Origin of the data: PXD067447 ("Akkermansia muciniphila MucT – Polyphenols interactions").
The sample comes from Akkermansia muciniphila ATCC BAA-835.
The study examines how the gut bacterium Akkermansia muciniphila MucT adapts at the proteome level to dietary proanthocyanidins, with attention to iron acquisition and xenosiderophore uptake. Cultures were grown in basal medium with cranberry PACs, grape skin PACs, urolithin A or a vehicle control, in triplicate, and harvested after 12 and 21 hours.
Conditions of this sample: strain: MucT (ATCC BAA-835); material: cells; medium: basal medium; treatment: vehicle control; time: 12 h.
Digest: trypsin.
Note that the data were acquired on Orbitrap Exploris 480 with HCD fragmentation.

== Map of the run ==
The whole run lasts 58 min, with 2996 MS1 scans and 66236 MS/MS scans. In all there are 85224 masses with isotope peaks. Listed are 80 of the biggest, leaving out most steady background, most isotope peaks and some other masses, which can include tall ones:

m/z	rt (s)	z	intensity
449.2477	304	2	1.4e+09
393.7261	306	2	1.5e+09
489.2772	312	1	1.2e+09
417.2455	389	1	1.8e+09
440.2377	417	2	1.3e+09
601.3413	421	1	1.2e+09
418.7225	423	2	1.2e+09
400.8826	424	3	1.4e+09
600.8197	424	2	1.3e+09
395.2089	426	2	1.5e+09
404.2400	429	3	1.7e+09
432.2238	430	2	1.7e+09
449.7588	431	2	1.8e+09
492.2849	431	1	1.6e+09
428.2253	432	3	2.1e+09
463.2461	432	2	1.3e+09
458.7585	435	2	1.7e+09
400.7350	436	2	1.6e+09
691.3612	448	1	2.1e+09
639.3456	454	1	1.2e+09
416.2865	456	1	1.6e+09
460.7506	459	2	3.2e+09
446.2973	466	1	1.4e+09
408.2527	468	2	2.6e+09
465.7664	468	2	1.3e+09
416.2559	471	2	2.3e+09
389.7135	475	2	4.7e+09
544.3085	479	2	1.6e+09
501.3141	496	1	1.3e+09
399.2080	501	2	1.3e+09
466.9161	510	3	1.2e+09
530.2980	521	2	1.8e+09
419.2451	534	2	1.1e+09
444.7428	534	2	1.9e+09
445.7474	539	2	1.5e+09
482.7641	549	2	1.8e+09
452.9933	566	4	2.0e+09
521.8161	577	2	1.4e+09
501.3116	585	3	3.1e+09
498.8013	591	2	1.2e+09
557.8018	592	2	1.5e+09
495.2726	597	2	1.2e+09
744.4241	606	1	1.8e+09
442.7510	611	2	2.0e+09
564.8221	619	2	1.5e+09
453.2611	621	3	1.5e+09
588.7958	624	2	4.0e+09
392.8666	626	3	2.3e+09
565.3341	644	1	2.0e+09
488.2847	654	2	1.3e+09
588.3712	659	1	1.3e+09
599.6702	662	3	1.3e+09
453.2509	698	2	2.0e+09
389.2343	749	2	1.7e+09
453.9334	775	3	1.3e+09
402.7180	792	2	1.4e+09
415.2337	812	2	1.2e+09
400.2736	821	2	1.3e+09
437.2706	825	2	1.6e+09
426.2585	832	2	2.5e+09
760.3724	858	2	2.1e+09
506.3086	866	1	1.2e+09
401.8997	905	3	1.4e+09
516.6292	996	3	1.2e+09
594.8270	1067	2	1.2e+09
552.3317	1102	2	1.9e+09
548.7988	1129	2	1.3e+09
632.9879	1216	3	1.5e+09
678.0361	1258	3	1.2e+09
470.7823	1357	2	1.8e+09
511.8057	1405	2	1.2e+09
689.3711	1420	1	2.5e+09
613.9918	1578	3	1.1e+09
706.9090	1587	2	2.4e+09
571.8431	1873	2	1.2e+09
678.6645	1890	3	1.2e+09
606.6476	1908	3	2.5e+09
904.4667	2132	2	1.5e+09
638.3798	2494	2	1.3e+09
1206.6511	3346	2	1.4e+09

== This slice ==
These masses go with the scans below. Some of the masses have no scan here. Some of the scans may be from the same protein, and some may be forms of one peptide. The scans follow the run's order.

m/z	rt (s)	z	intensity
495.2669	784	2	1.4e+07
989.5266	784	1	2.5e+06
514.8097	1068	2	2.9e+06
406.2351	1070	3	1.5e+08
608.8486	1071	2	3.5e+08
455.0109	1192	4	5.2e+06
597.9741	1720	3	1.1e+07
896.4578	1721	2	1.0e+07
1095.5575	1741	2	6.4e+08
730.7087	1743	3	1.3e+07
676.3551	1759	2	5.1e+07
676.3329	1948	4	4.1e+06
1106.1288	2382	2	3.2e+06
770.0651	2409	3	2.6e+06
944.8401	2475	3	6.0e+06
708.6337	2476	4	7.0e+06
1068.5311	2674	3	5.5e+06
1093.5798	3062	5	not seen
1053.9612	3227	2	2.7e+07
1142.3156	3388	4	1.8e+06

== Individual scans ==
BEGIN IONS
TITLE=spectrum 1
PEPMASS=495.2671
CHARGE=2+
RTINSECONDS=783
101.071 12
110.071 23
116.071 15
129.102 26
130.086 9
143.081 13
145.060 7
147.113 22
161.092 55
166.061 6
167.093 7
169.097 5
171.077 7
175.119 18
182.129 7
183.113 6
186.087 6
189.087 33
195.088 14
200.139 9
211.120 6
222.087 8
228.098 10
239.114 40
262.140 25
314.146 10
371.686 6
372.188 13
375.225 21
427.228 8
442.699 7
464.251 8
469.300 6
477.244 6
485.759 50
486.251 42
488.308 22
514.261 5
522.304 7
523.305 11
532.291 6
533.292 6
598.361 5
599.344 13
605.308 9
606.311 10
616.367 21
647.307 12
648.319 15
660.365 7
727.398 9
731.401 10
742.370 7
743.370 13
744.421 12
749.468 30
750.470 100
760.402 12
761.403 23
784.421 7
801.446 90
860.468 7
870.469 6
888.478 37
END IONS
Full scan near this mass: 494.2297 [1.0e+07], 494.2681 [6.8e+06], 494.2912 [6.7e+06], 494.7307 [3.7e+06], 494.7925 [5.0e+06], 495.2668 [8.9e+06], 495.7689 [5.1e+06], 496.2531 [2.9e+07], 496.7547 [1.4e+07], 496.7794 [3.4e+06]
Putative peptide: TSGQQLLDK
ID confidence: 0.99
Alternatives: n/a
Fragment matches:
| m/z | ion |
|---|---|
| 101.07 | immonium Q |
| 129.10 | y1-H2O |
| 130.09 | y1-NH3 |
| 147.11 | y1 |
| 161.09 | a2 |
| 171.08 | b2-H2O |
| 189.09 | b2 |
| 228.10 | b3-H2O |
| 262.14 | y2 |
| 314.15 | internal GQQ |
| 375.23 | y3 |
| 427.23 | internal GQQL |
| 488.31 | y4 |
| 598.36 | y5-H2O |
| 599.34 | y5-NH3 |
| 616.37 | y5 |
| 727.40 | y6-NH3 |
| 744.42 | y6 |
| 784.42 | y7-NH3 |
| 801.45 | y7 |
| 870.47 | y8-H2O |
| 888.48 | y8 |

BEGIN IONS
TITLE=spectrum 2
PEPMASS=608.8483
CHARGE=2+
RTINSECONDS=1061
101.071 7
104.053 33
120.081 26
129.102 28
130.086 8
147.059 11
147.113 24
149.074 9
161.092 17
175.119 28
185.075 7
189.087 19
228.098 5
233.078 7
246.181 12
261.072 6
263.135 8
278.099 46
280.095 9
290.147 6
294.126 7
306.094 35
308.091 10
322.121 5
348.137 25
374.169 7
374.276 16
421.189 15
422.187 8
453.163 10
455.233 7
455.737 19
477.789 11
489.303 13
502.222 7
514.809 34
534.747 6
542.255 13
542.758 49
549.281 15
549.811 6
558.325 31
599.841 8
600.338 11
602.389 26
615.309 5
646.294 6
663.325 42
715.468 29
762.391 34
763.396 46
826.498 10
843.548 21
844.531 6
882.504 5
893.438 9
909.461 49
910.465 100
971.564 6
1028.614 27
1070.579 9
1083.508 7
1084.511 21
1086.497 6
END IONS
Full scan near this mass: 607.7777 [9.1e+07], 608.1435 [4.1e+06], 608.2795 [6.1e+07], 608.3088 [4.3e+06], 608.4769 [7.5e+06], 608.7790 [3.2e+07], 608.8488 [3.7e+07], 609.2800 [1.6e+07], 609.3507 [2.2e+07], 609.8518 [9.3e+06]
Against scan 1, this peptide measures about 227.16 Da heavier. The peaks in common include scan 1's b2 and y1. Shifted by that mass: that scan's y2 to 489.30 (y4 here), y3 to 602.39 (y5 here), y4 to 715.47 (y6 here), y7 to 1028.61 (y9 here).
Putative peptide: TSGQQLLDKVK
ID confidence: 0.99
Alternatives: n/a
Fragment matches:
| m/z | ion |
|---|---|
| 101.07 | immonium Q |
| 129.10 | y1-H2O |
| 130.09 | y1-NH3 |
| 147.11 | y1 |
| 161.09 | a2 |
| 189.09 | b2 |
| 228.10 | b3-H2O |
| 246.18 | y2 |
| 374.17 | b4 |
| 374.28 | y3 |
| 477.79 | y8-NH3 2+ |
| 489.30 | y4 |
| 502.22 | b5 |
| 514.81 | y9 2+ |
| 549.81 | y10-NH3 2+ |
| 558.33 | y10 2+ |
| 599.84 | precursor-H2O 2+ |
| 600.34 | precursor-NH3 2+ |
| 602.39 | y5 |
| 615.31 | b6 |
| 715.47 | y6 |
| 826.50 | y7-NH3 |
| 1028.61 | y9 |
| 1070.58 | b10 |

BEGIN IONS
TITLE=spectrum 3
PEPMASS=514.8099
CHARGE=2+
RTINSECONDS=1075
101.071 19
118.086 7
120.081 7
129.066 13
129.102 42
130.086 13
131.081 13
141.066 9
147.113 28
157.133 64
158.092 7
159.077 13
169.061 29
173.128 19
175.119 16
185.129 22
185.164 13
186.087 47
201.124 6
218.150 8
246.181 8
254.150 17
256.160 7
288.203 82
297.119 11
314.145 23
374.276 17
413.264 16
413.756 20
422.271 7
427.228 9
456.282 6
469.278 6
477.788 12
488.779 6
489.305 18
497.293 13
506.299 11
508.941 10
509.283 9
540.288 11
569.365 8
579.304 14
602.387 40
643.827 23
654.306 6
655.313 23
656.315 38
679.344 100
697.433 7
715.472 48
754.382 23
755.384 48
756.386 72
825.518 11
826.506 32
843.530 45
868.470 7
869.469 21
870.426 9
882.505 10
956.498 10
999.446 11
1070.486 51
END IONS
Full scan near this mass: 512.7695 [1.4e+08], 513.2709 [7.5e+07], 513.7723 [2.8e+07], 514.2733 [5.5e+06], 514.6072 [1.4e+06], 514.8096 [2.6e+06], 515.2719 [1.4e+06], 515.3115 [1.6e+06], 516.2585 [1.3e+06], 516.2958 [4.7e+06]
Against scan 2, the neutral mass is about 188.08 Da lighter. The peaks in common include that scan's y1, y2, y3, y4, y5 and y6. Shifted by that mass: scan 2's b4 to 186.09 (b2 here), b5 to 314.15 (b3 here), b6 to 427.23 (b4 here), b10 to 882.51 (b8 here).
Putative peptide: GQQLLDKVK
ID confidence: 0.99
Alternatives: n/a
Fragment matches:
| m/z | ion |
|---|---|
| 101.07 | immonium Q |
| 129.10 | y1-H2O |
| 130.09 | y1-NH3 |
| 147.11 | y1 |
| 158.09 | a2 |
| 169.06 | b2-NH3 |
| 186.09 | b2 |
| 246.18 | y2 |
| 297.12 | b3-NH3 |
| 314.15 | b3 |
| 374.28 | y3 |
| 413.26 | y7-H2O 2+ |
| 413.76 | y7-NH3 2+ |
| 422.27 | y7 2+ |
| 427.23 | b4 |
| 456.28 | internal LDKV |
| 477.79 | y8-NH3 2+ |
| 489.31 | y4 |
| 506.30 | precursor-NH3 2+ |
| 602.39 | y5 |
| 715.47 | y6 |
| 825.52 | y7-H2O |
| 826.51 | y7-NH3 |
| 843.53 | y7 |
| 882.51 | b8 |

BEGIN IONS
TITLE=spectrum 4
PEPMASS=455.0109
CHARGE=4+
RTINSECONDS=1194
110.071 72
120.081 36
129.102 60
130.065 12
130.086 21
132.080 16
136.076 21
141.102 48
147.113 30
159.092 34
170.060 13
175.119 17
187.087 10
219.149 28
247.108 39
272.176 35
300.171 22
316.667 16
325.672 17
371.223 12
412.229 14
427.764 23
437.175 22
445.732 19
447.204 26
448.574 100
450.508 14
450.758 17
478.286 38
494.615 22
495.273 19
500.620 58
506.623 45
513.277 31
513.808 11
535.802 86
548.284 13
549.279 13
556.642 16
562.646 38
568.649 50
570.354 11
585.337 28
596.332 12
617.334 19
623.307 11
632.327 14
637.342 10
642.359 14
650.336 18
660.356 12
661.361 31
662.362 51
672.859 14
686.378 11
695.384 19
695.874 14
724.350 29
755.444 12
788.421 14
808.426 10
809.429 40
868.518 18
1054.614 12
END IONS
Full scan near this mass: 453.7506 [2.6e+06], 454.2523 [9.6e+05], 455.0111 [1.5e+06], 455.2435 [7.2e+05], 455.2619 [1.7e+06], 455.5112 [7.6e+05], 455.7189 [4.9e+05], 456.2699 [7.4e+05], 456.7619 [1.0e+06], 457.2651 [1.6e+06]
Putative peptide: LWLKREDLLHTGAHK
ID confidence: 0.99
Alternatives: n/a
Fragment matches:
| m/z | ion |
|---|---|
| 110.07 | immonium H |
| 129.10 | y1-H2O |
| 130.09 | y1-NH3 |
| 147.11 | y1 |
| 159.09 | immonium W |
| 272.18 | a2 |
| 300.17 | b2 |
| 316.67 | y6-H2O 2+ |
| 325.67 | y6 2+ |
| 412.23 | y4 |
| 450.51 | precursor-H2O 4+ |
| 450.76 | precursor-NH3 4+ |
| 506.62 | y13 3+ |
| 513.28 | y5 |
| 568.65 | y14 3+ |
| 632.33 | y6-H2O |
| 650.34 | y6 |

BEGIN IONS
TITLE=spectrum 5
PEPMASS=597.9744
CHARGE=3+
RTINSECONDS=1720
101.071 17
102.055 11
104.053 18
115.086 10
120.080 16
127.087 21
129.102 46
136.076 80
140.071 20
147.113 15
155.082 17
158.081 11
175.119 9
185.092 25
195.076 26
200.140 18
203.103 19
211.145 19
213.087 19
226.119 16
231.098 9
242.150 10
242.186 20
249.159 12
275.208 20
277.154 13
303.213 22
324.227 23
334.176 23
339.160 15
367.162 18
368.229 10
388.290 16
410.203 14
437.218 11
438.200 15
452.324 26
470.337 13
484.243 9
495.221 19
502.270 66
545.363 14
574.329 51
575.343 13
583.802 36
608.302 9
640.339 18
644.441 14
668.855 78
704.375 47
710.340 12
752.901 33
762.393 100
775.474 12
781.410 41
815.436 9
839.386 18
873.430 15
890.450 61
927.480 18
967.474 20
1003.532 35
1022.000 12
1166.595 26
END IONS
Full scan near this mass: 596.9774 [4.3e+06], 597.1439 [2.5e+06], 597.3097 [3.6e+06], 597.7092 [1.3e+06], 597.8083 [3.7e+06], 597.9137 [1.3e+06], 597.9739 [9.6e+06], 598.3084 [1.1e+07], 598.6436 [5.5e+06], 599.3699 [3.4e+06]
Putative peptide: ETGPAGLYLQGMGVDRK
ID confidence: 0.99
Alternatives: n/a
Fragment matches:
| m/z | ion |
|---|---|
| 101.07 | immonium Q |
| 102.06 | a1 |
| 104.05 | immonium M |
| 127.09 | internal GP-CO |
| 129.10 | y1-H2O |
| 136.08 | immonium Y |
| 147.11 | y1 |
| 155.08 | internal GP |
| 203.10 | a2 |
| 213.09 | b2-H2O |
| 226.12 | internal GPA |
| 231.10 | b2 |
| 242.15 | internal LQ |
| 249.16 | internal LY-CO |
| 277.15 | internal LY |
| 303.21 | y2 |
| 334.18 | internal GLY |
| 367.16 | b4-H2O |
| 437.22 | y8-NH3 2+ |
| 438.20 | b5-H2O |
| 495.22 | b6-H2O |
| 502.27 | y9 2+ |
| 574.33 | y5 |
| 583.80 | y10 2+ |
| 608.30 | b7-H2O |
| 640.34 | y11 2+ |
| 668.86 | y12 2+ |
| 704.38 | y13 2+ |
| 752.90 | y14 2+ |
| 762.39 | y7 |
| 781.41 | y15 2+ |
| 873.43 | y8-NH3 |
| 890.45 | y8 |
| 1003.53 | y9 |
| 1166.60 | y10 |

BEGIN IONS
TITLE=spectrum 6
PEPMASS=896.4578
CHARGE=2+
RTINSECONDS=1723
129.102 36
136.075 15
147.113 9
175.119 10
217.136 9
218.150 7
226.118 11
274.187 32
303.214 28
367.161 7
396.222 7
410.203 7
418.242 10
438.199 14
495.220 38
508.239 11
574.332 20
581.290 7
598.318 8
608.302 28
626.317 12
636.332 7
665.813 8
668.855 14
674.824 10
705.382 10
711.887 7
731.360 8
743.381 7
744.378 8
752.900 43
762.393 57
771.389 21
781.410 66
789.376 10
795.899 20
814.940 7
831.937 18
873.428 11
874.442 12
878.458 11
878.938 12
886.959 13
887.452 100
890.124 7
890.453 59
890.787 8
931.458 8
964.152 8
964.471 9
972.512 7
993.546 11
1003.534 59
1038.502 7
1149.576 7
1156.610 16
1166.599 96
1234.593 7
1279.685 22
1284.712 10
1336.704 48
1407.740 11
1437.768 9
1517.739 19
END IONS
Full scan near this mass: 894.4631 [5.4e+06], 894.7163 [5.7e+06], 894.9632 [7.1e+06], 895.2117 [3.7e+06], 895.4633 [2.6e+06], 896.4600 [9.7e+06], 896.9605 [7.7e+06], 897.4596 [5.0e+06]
Same neutral mass as scan 5, at another charge and at about the same time. Recurring here: scan 5's y5, y7, y8, y9, y10, y12 2+, y14 2+ and y15 2+.
Putative peptide: ETGPAGLYLQGMGVDRK
ID confidence: 0.99
Alternatives: n/a
Fragment matches:
| m/z | ion |
|---|---|
| 129.10 | y1-H2O |
| 136.08 | immonium Y |
| 147.11 | y1 |
| 226.12 | internal GPA |
| 303.21 | y2 |
| 367.16 | b4-H2O |
| 418.24 | y3 |
| 438.20 | b5-H2O |
| 495.22 | b6-H2O |
| 574.33 | y5 |
| 598.32 | a7 |
| 608.30 | b7-H2O |
| 626.32 | b7 |
| 668.86 | y12 2+ |
| 744.38 | y7-H2O |
| 752.90 | y14 2+ |
| 762.39 | y7 |
| 781.41 | y15 2+ |
| 789.38 | b8 |
| 831.94 | y16 2+ |
| 873.43 | y8-NH3 |
| 887.45 | precursor-H2O 2+ |
| 890.45 | y8 |
| 1003.53 | y9 |
| 1149.58 | y10-NH3 |
| 1166.60 | y10 |
| 1279.69 | y11 |
| 1336.70 | y12 |
| 1407.74 | y13 |

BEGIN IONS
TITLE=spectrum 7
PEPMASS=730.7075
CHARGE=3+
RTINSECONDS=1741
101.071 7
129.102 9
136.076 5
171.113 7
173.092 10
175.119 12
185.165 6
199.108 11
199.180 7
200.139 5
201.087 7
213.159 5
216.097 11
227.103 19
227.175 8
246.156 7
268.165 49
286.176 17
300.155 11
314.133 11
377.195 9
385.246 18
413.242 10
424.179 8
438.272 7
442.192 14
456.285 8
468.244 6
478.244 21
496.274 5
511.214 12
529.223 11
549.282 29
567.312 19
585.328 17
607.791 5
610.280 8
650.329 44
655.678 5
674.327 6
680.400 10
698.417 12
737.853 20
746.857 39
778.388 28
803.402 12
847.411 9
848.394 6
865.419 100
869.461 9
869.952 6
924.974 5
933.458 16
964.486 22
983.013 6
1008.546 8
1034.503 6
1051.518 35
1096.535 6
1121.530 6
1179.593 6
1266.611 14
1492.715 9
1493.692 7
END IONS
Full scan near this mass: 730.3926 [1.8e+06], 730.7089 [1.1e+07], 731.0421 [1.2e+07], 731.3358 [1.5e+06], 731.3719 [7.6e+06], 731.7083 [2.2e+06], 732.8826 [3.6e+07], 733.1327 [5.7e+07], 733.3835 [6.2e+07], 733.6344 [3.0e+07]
Putative peptide: ATIVAELPESQSVSQTATMAR
ID confidence: 0.99
Alternatives: n/a
Fragment matches:
| m/z | ion |
|---|---|
| 101.07 | immonium Q |
| 171.11 | internal VA |
| 173.09 | b2 |
| 175.12 | y1 |
| 185.17 | internal IV-CO |
| 199.11 | internal PE-CO |
| 201.09 | internal AE |
| 213.16 | internal IV |
| 216.10 | internal SQ |
| 227.10 | internal PE |
| 246.16 | y2 |
| 268.17 | b3-H2O |
| 286.18 | b3 |
| 300.16 | internal VAE |
| 314.13 | internal PES |
| 377.20 | y3 |
| 385.25 | b4 |
| 413.24 | internal IVAE |
| 438.27 | b5-H2O |
| 442.19 | internal PESQ |
| 456.29 | b5 |
| 478.24 | y4 |
| 529.22 | internal PESQS |
| 549.28 | y5 |
| 567.31 | b6-H2O |
| 585.33 | b6 |
| 650.33 | y6 |
| 680.40 | b7-H2O |
| 698.42 | b7 |
| 737.85 | y14-H2O 2+ |
| 746.86 | y14 2+ |
| 778.39 | y7 |
| 803.40 | y15 2+ |
| 847.41 | y8-H2O |
| 848.39 | y8-NH3 |
| 865.42 | y8 |
| 964.49 | y9 |
| 1034.50 | y10-NH3 |
| 1051.52 | y10 |
| 1266.61 | y12 |
| 1492.72 | y14 |

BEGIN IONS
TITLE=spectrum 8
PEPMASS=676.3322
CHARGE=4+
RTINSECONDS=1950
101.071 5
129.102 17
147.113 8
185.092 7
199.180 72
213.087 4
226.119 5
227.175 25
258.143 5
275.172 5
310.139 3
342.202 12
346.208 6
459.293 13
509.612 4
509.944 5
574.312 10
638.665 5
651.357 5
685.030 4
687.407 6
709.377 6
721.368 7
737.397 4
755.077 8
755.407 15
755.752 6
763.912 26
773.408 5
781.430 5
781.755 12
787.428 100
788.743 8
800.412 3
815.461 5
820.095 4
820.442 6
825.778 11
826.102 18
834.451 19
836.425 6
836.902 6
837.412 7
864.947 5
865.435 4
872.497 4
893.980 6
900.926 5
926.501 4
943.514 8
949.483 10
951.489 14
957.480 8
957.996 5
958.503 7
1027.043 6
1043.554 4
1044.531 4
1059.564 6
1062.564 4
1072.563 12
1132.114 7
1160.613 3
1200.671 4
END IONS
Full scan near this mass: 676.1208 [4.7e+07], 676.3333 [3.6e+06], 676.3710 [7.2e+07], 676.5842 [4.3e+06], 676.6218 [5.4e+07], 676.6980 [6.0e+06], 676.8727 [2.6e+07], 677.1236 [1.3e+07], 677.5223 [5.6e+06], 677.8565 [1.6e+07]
Putative peptide: ETGPAGLYLQGMGVDRKDFNSFGSR
ID confidence: 0.60
Alternatives: n/a
Fragment matches:
| m/z | ion |
|---|---|
| 101.07 | immonium Q |
| 213.09 | b2-H2O |
| 836.90 | y15 2+ |
| 837.41 | y15 2+ isotope |
| 900.93 | y16 2+ |
| 957.48 | y17 2+ |
Likely co-fragmented peptide: LLDPPLHEFLPQTKEQQLDLAQK (4+), giving y1 147.11, b2 227.18, y2 275.17, b3 342.20, y3 346.21, y4 459.29, y6 687.41, y7 815.46, b9 1062.56, y9 1072.56

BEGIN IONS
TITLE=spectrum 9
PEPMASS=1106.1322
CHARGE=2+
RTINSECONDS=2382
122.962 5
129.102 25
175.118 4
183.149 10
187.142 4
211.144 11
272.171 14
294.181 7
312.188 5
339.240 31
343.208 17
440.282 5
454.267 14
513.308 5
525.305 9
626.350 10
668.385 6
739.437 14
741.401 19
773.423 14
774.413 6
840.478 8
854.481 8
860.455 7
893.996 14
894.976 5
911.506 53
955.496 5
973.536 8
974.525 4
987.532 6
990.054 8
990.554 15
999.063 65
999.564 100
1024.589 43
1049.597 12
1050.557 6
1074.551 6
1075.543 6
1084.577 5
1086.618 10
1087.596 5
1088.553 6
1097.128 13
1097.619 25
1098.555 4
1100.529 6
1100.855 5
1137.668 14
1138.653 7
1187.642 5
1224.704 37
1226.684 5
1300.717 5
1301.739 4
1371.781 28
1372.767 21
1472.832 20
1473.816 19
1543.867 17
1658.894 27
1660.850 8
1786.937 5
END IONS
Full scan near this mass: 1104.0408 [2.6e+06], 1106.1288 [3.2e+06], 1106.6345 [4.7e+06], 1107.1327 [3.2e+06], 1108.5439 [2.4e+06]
Putative peptide: ITPLKDATFSILGLNNGIAPR
ID confidence: 0.99
Alternatives: n/a
Fragment matches:
| m/z | ion |
|---|---|
| 175.12 | y1 |
| 183.15 | internal PL-CO |
| 187.14 | a2 |
| 211.14 | internal PL |
| 272.17 | y2 |
| 294.18 | b3-H2O |
| 312.19 | b3 |
| 339.24 | internal PLK |
| 343.21 | y3 |
| 454.27 | internal PLKD |
| 513.31 | y5 |
| 525.31 | internal PLKDA |
| 626.35 | internal PLKDAT |
| 668.39 | b6 |
| 739.44 | b7 |
| 741.40 | y7 |
| 840.48 | b8 |
| 854.48 | y8 |
| 894.00 | y17 2+ |
| 911.51 | y9 |
| 987.53 | b9 |
| 990.05 | y19-H2O 2+ |
| 990.55 | y19-NH3 2+ |
| 999.06 | y19 2+ |
| 999.56 | y19 2+ isotope |
| 1024.59 | y10 |
| 1049.60 | y20 2+ |
| 1097.13 | precursor-H2O 2+ |
| 1097.62 | precursor-NH3 2+ |
| 1137.67 | y11 |
| 1224.70 | y12 |
| 1371.78 | y13 |
| 1472.83 | y14 |
| 1543.87 | y15 |
| 1658.89 | y16 |

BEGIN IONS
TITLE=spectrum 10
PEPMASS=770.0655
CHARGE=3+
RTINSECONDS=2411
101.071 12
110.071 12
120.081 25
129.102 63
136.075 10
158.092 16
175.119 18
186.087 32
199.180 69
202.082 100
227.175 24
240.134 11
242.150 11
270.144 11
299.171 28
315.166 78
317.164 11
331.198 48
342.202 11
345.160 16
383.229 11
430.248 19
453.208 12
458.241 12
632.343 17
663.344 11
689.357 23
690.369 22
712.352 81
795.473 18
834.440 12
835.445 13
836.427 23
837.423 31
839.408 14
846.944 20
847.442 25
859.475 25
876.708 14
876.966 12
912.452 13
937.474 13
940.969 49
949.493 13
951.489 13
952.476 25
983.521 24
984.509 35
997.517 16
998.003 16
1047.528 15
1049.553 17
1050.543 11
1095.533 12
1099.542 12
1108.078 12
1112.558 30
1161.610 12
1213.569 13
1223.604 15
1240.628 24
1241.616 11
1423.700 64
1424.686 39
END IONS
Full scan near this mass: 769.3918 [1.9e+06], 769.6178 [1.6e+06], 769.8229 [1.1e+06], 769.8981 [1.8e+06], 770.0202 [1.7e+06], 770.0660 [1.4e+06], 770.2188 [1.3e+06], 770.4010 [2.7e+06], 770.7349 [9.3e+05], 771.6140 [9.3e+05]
Putative peptide: SNLIGMGVLPLNFANKADYDR
ID confidence: 0.99
Alternatives: n/a
Fragment matches:
| m/z | ion |
|---|---|
| 120.08 | immonium F |
| 136.08 | immonium Y |
| 158.09 | y1-NH3 |
| 175.12 | y1 |
| 202.08 | b2 |
| 315.17 | b3 |
| 345.16 | internal GMGV |
| 453.21 | y3 |
| 712.35 | y12 2+ |
| 835.45 | b16 2+ |
| 846.94 | y15 2+ |
| 847.44 | y15 2+ isotope |
| 912.45 | y16 2+ |
| 940.97 | y17 2+ |
| 997.52 | y18 2+ |
| 1213.57 | y10 |
| 1423.70 | y12 |

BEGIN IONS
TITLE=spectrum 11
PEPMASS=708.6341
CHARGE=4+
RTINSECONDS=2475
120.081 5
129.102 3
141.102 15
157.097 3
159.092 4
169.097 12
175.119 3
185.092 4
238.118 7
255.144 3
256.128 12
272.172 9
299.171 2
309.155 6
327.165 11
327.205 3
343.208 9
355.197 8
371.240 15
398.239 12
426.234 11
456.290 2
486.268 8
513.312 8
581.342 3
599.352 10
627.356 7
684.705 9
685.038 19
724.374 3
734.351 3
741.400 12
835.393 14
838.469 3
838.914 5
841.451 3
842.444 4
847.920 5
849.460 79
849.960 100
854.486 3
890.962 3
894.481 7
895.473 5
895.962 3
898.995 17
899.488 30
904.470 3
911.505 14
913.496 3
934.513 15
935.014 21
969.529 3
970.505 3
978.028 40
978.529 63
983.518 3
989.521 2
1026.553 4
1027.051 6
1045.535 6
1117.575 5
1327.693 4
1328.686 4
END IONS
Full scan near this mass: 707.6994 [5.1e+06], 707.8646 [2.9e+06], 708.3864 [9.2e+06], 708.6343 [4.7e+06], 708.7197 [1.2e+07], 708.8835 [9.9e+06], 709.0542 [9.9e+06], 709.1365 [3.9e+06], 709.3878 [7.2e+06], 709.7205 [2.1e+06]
Compared with scan 9, this peptide measures about 620.26 Da heavier. Shared peaks include that scan's y1, y2, y3, y5, y7, y8 and y9.
Putative peptide: ADYDRITPLKDATFSILGLNNGIAPR
ID confidence: 0.99
Alternatives: n/a
Fragment matches:
| m/z | ion |
|---|---|
| 120.08 | immonium F |
| 175.12 | y1 |
| 255.14 | y2-NH3 |
| 272.17 | y2 |
| 343.21 | y3 |
| 456.29 | y4 |
| 513.31 | y5 |
| 627.36 | y6 |
| 724.37 | y7-NH3 |
| 734.35 | b6 |
| 741.40 | y7 |
| 835.39 | b7 |
| 838.91 | b15-H2O 2+ |
| 847.92 | b15 2+ |
| 854.49 | y8 |
| 894.48 | y9-NH3 |
| 895.47 | b16-H2O 2+ |
| 895.96 | b16-NH3 2+ |
| 904.47 | b16 2+ |
| 911.51 | y9 |
| 989.52 | b18 2+ |
| 1045.54 | b9 |
Likely co-fragmented peptide: APSAVPLRVDFAGGWLDVPR (3+), giving b2 169.10, b3 256.13, b4 327.17, y3 371.24, b5 426.23, y4 486.27, y5 599.35, y9 970.51, y10 1117.58

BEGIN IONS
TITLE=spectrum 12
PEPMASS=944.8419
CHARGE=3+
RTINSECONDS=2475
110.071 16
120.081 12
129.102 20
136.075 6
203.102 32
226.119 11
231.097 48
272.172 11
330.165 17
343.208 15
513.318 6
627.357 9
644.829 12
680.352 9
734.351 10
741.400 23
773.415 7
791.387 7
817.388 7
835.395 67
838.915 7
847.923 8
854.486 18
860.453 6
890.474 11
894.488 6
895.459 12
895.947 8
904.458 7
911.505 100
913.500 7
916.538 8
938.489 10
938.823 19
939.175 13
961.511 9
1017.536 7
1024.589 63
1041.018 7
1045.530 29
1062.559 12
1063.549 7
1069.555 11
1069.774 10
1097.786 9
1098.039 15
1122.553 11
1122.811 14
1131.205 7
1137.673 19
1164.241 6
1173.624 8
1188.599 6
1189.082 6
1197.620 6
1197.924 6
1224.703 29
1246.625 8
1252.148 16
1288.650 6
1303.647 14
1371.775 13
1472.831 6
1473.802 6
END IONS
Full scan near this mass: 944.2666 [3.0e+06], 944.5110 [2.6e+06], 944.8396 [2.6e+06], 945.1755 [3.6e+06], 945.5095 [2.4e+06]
Putative peptide: ADYDRITPLKDATFSILGLNNGIAPR isolated at M+1
ID confidence: 0.99
Alternatives: n/a
Fragment matches:
| m/z | ion |
|---|---|
| 120.08 | immonium F |
| 136.08 | immonium Y |
| 272.17 | y2 |
| 343.21 | y3 |
| 513.32 | y5 |
| 627.36 | y6 |
| 644.83 | b11 2+ |
| 680.35 | b12 2+ |
| 734.35 | b6 |
| 741.40 | y7 |
| 817.39 | b7-H2O |
| 835.40 | b7 |
| 838.92 | b15-H2O 2+ |
| 847.92 | b15 2+ |
| 854.49 | y8 |
| 894.49 | y9-NH3 |
| 895.46 | b16-H2O 2+ |
| 895.95 | b16-NH3 2+ |
| 904.46 | b16 2+ |
| 911.51 | y9 |
| 938.82 | precursor-NH3 3+ |
| 1017.54 | a9 |
| 1024.59 | y10 |
| 1045.53 | b9 |
| 1137.67 | y11 |
| 1173.62 | b10 |
| 1224.70 | y12 |
| 1288.65 | b11 |
| 1371.78 | y13 |
| 1472.83 | y14 |

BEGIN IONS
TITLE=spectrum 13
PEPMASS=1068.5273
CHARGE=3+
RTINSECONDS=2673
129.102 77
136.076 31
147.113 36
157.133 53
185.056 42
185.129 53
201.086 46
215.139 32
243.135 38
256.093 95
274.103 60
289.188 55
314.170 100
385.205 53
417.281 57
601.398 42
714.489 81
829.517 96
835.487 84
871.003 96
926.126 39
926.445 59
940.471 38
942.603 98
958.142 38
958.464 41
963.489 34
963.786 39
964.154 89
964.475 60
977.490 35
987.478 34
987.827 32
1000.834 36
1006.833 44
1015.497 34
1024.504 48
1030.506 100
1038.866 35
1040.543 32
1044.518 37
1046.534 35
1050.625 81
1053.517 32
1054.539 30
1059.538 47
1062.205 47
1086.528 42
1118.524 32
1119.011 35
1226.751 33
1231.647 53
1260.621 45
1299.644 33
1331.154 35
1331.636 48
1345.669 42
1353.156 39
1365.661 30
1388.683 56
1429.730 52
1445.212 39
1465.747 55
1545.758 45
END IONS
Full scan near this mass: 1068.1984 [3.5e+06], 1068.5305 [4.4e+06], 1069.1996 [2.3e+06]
Putative peptide: not identified

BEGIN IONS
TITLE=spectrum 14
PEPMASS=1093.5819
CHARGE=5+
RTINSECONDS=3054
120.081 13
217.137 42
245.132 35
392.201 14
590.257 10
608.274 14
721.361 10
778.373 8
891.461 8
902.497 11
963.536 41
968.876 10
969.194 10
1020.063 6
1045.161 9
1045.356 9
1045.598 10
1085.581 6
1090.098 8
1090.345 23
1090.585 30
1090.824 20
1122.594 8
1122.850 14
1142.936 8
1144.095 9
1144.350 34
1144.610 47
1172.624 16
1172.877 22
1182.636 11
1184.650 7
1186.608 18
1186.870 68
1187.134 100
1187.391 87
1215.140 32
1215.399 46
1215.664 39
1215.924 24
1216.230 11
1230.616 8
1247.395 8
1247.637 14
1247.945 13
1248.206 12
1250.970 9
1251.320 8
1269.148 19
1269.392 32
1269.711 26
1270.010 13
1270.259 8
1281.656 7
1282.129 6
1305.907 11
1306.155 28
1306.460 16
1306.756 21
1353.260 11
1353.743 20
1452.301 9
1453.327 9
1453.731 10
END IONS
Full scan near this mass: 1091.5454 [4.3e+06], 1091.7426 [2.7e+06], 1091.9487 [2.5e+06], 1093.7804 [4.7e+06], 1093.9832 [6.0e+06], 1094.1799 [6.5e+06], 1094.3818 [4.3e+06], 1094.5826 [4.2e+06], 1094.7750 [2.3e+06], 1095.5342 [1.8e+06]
Putative peptide: none found

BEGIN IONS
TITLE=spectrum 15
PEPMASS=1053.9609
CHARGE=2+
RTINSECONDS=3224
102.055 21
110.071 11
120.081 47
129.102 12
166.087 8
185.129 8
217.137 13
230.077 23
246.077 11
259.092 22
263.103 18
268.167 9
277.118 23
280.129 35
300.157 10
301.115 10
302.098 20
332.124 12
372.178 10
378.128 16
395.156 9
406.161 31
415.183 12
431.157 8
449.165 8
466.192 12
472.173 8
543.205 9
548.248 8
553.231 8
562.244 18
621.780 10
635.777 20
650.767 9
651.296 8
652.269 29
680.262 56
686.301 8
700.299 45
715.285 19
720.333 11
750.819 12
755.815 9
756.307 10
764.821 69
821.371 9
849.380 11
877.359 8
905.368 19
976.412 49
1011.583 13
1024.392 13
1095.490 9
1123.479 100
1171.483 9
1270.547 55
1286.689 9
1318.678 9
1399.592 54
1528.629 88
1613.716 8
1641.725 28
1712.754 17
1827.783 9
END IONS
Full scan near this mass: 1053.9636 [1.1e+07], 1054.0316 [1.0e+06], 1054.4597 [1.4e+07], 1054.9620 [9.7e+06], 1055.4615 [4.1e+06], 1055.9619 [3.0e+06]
Putative peptide: no reliable match

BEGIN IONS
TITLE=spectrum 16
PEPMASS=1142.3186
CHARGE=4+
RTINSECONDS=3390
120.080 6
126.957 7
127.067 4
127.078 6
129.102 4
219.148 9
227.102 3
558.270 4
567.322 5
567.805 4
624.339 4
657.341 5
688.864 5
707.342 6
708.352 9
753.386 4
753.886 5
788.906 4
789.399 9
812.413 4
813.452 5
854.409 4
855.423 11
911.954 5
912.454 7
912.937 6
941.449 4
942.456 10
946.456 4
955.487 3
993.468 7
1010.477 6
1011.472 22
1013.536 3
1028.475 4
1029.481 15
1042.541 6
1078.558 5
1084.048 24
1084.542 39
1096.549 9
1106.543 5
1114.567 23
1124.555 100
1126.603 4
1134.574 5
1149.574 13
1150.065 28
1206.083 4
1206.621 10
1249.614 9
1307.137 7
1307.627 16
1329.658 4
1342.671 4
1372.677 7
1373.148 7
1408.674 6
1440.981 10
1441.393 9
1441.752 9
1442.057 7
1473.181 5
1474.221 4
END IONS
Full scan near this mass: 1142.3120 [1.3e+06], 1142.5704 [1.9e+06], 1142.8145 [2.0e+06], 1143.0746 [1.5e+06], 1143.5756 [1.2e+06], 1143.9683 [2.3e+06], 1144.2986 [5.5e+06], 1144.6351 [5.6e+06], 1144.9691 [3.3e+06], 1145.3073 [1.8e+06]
Putative peptide: FVPEALRPPLMELEEAMDSIMPSSEYRDALQDLLVNYAGR
ID confidence: 0.60
Alternatives: n/a
Fragment matches:
| m/z | ion |
|---|---|
| 120.08 | immonium F |
| 219.15 | a2 |
| 813.45 | b7 |
| 1084.05 | y19 2+ |
| 1084.54 | y19 2+ isotope |
| 1149.57 | y20 2+ |
| 1206.08 | y21 2+ |
| 1249.61 | y22 2+ |
| 1307.14 | y23 2+ |
| 1329.66 | b35 3+ |
| 1372.68 | y24 2+ |
| 1473.18 | b26-H2O 2+ |

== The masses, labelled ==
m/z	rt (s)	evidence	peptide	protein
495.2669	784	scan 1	TSGQQLLDK	Ice-binding protein C-terminal domain-containing protein (B2UQ88)
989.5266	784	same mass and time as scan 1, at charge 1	TSGQQLLDK	Ice-binding protein C-terminal domain-containing protein (B2UQ88)
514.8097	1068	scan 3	GQQLLDKVK	Ice-binding protein C-terminal domain-containing protein (B2UQ88)
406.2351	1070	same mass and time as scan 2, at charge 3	TSGQQLLDKVK	Ice-binding protein C-terminal domain-containing protein (B2UQ88)
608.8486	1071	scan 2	TSGQQLLDKVK	Ice-binding protein C-terminal domain-containing protein (B2UQ88)
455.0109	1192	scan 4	LWLKREDLLHTGAHK	trpB
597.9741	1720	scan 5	ETGPAGLYLQGMGVDRK	Aconitate hydratase (B2UQK1)
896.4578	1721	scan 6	ETGPAGLYLQGMGVDRK	Aconitate hydratase (B2UQK1)
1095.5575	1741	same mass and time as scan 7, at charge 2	ATIVAELPESQSVSQTATMAR	Ice-binding protein C-terminal domain-containing protein (B2UQ88)
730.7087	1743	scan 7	ATIVAELPESQSVSQTATMAR	Ice-binding protein C-terminal domain-containing protein (B2UQ88)
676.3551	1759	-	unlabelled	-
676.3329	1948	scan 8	ETGPAGLYLQGMGVDRKDFNSFGSR (uncertain)	Aconitate hydratase (B2UQK1), if the peptide is right
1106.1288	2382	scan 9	ITPLKDATFSILGLNNGIAPR	Aconitate hydratase (B2UQK1)
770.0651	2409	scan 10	SNLIGMGVLPLNFANKADYDR	Aconitate hydratase (B2UQK1)
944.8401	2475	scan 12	ADYDRITPLKDATFSILGLNNGIAPR isolated at M+1	Aconitate hydratase (B2UQK1)
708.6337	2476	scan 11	ADYDRITPLKDATFSILGLNNGIAPR	Aconitate hydratase (B2UQK1)
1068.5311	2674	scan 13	unlabelled	-
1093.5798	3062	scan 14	unlabelled	-
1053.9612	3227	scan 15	unlabelled	-
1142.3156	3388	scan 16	FVPEALRPPLMELEEAMDSIMPSSEYRDALQDLLVNYAGR (uncertain)	trpB, if the peptide is right

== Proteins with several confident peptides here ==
- Scans 1, 2, 3 and 7: 4 peptides of Ice-binding protein C-terminal domain-containing protein (Amuc_0789, B2UQ88). These scans cover residues 7-38 of its 217 residues.
- Scans 5, 6, 9, 10, 11 and 12: 4 peptides of Aconitate hydratase (Amuc_0904, B2UQK1). These scans cover residues 696-712 and 829-870 of its 917 residues. Scan 8 may belong here too.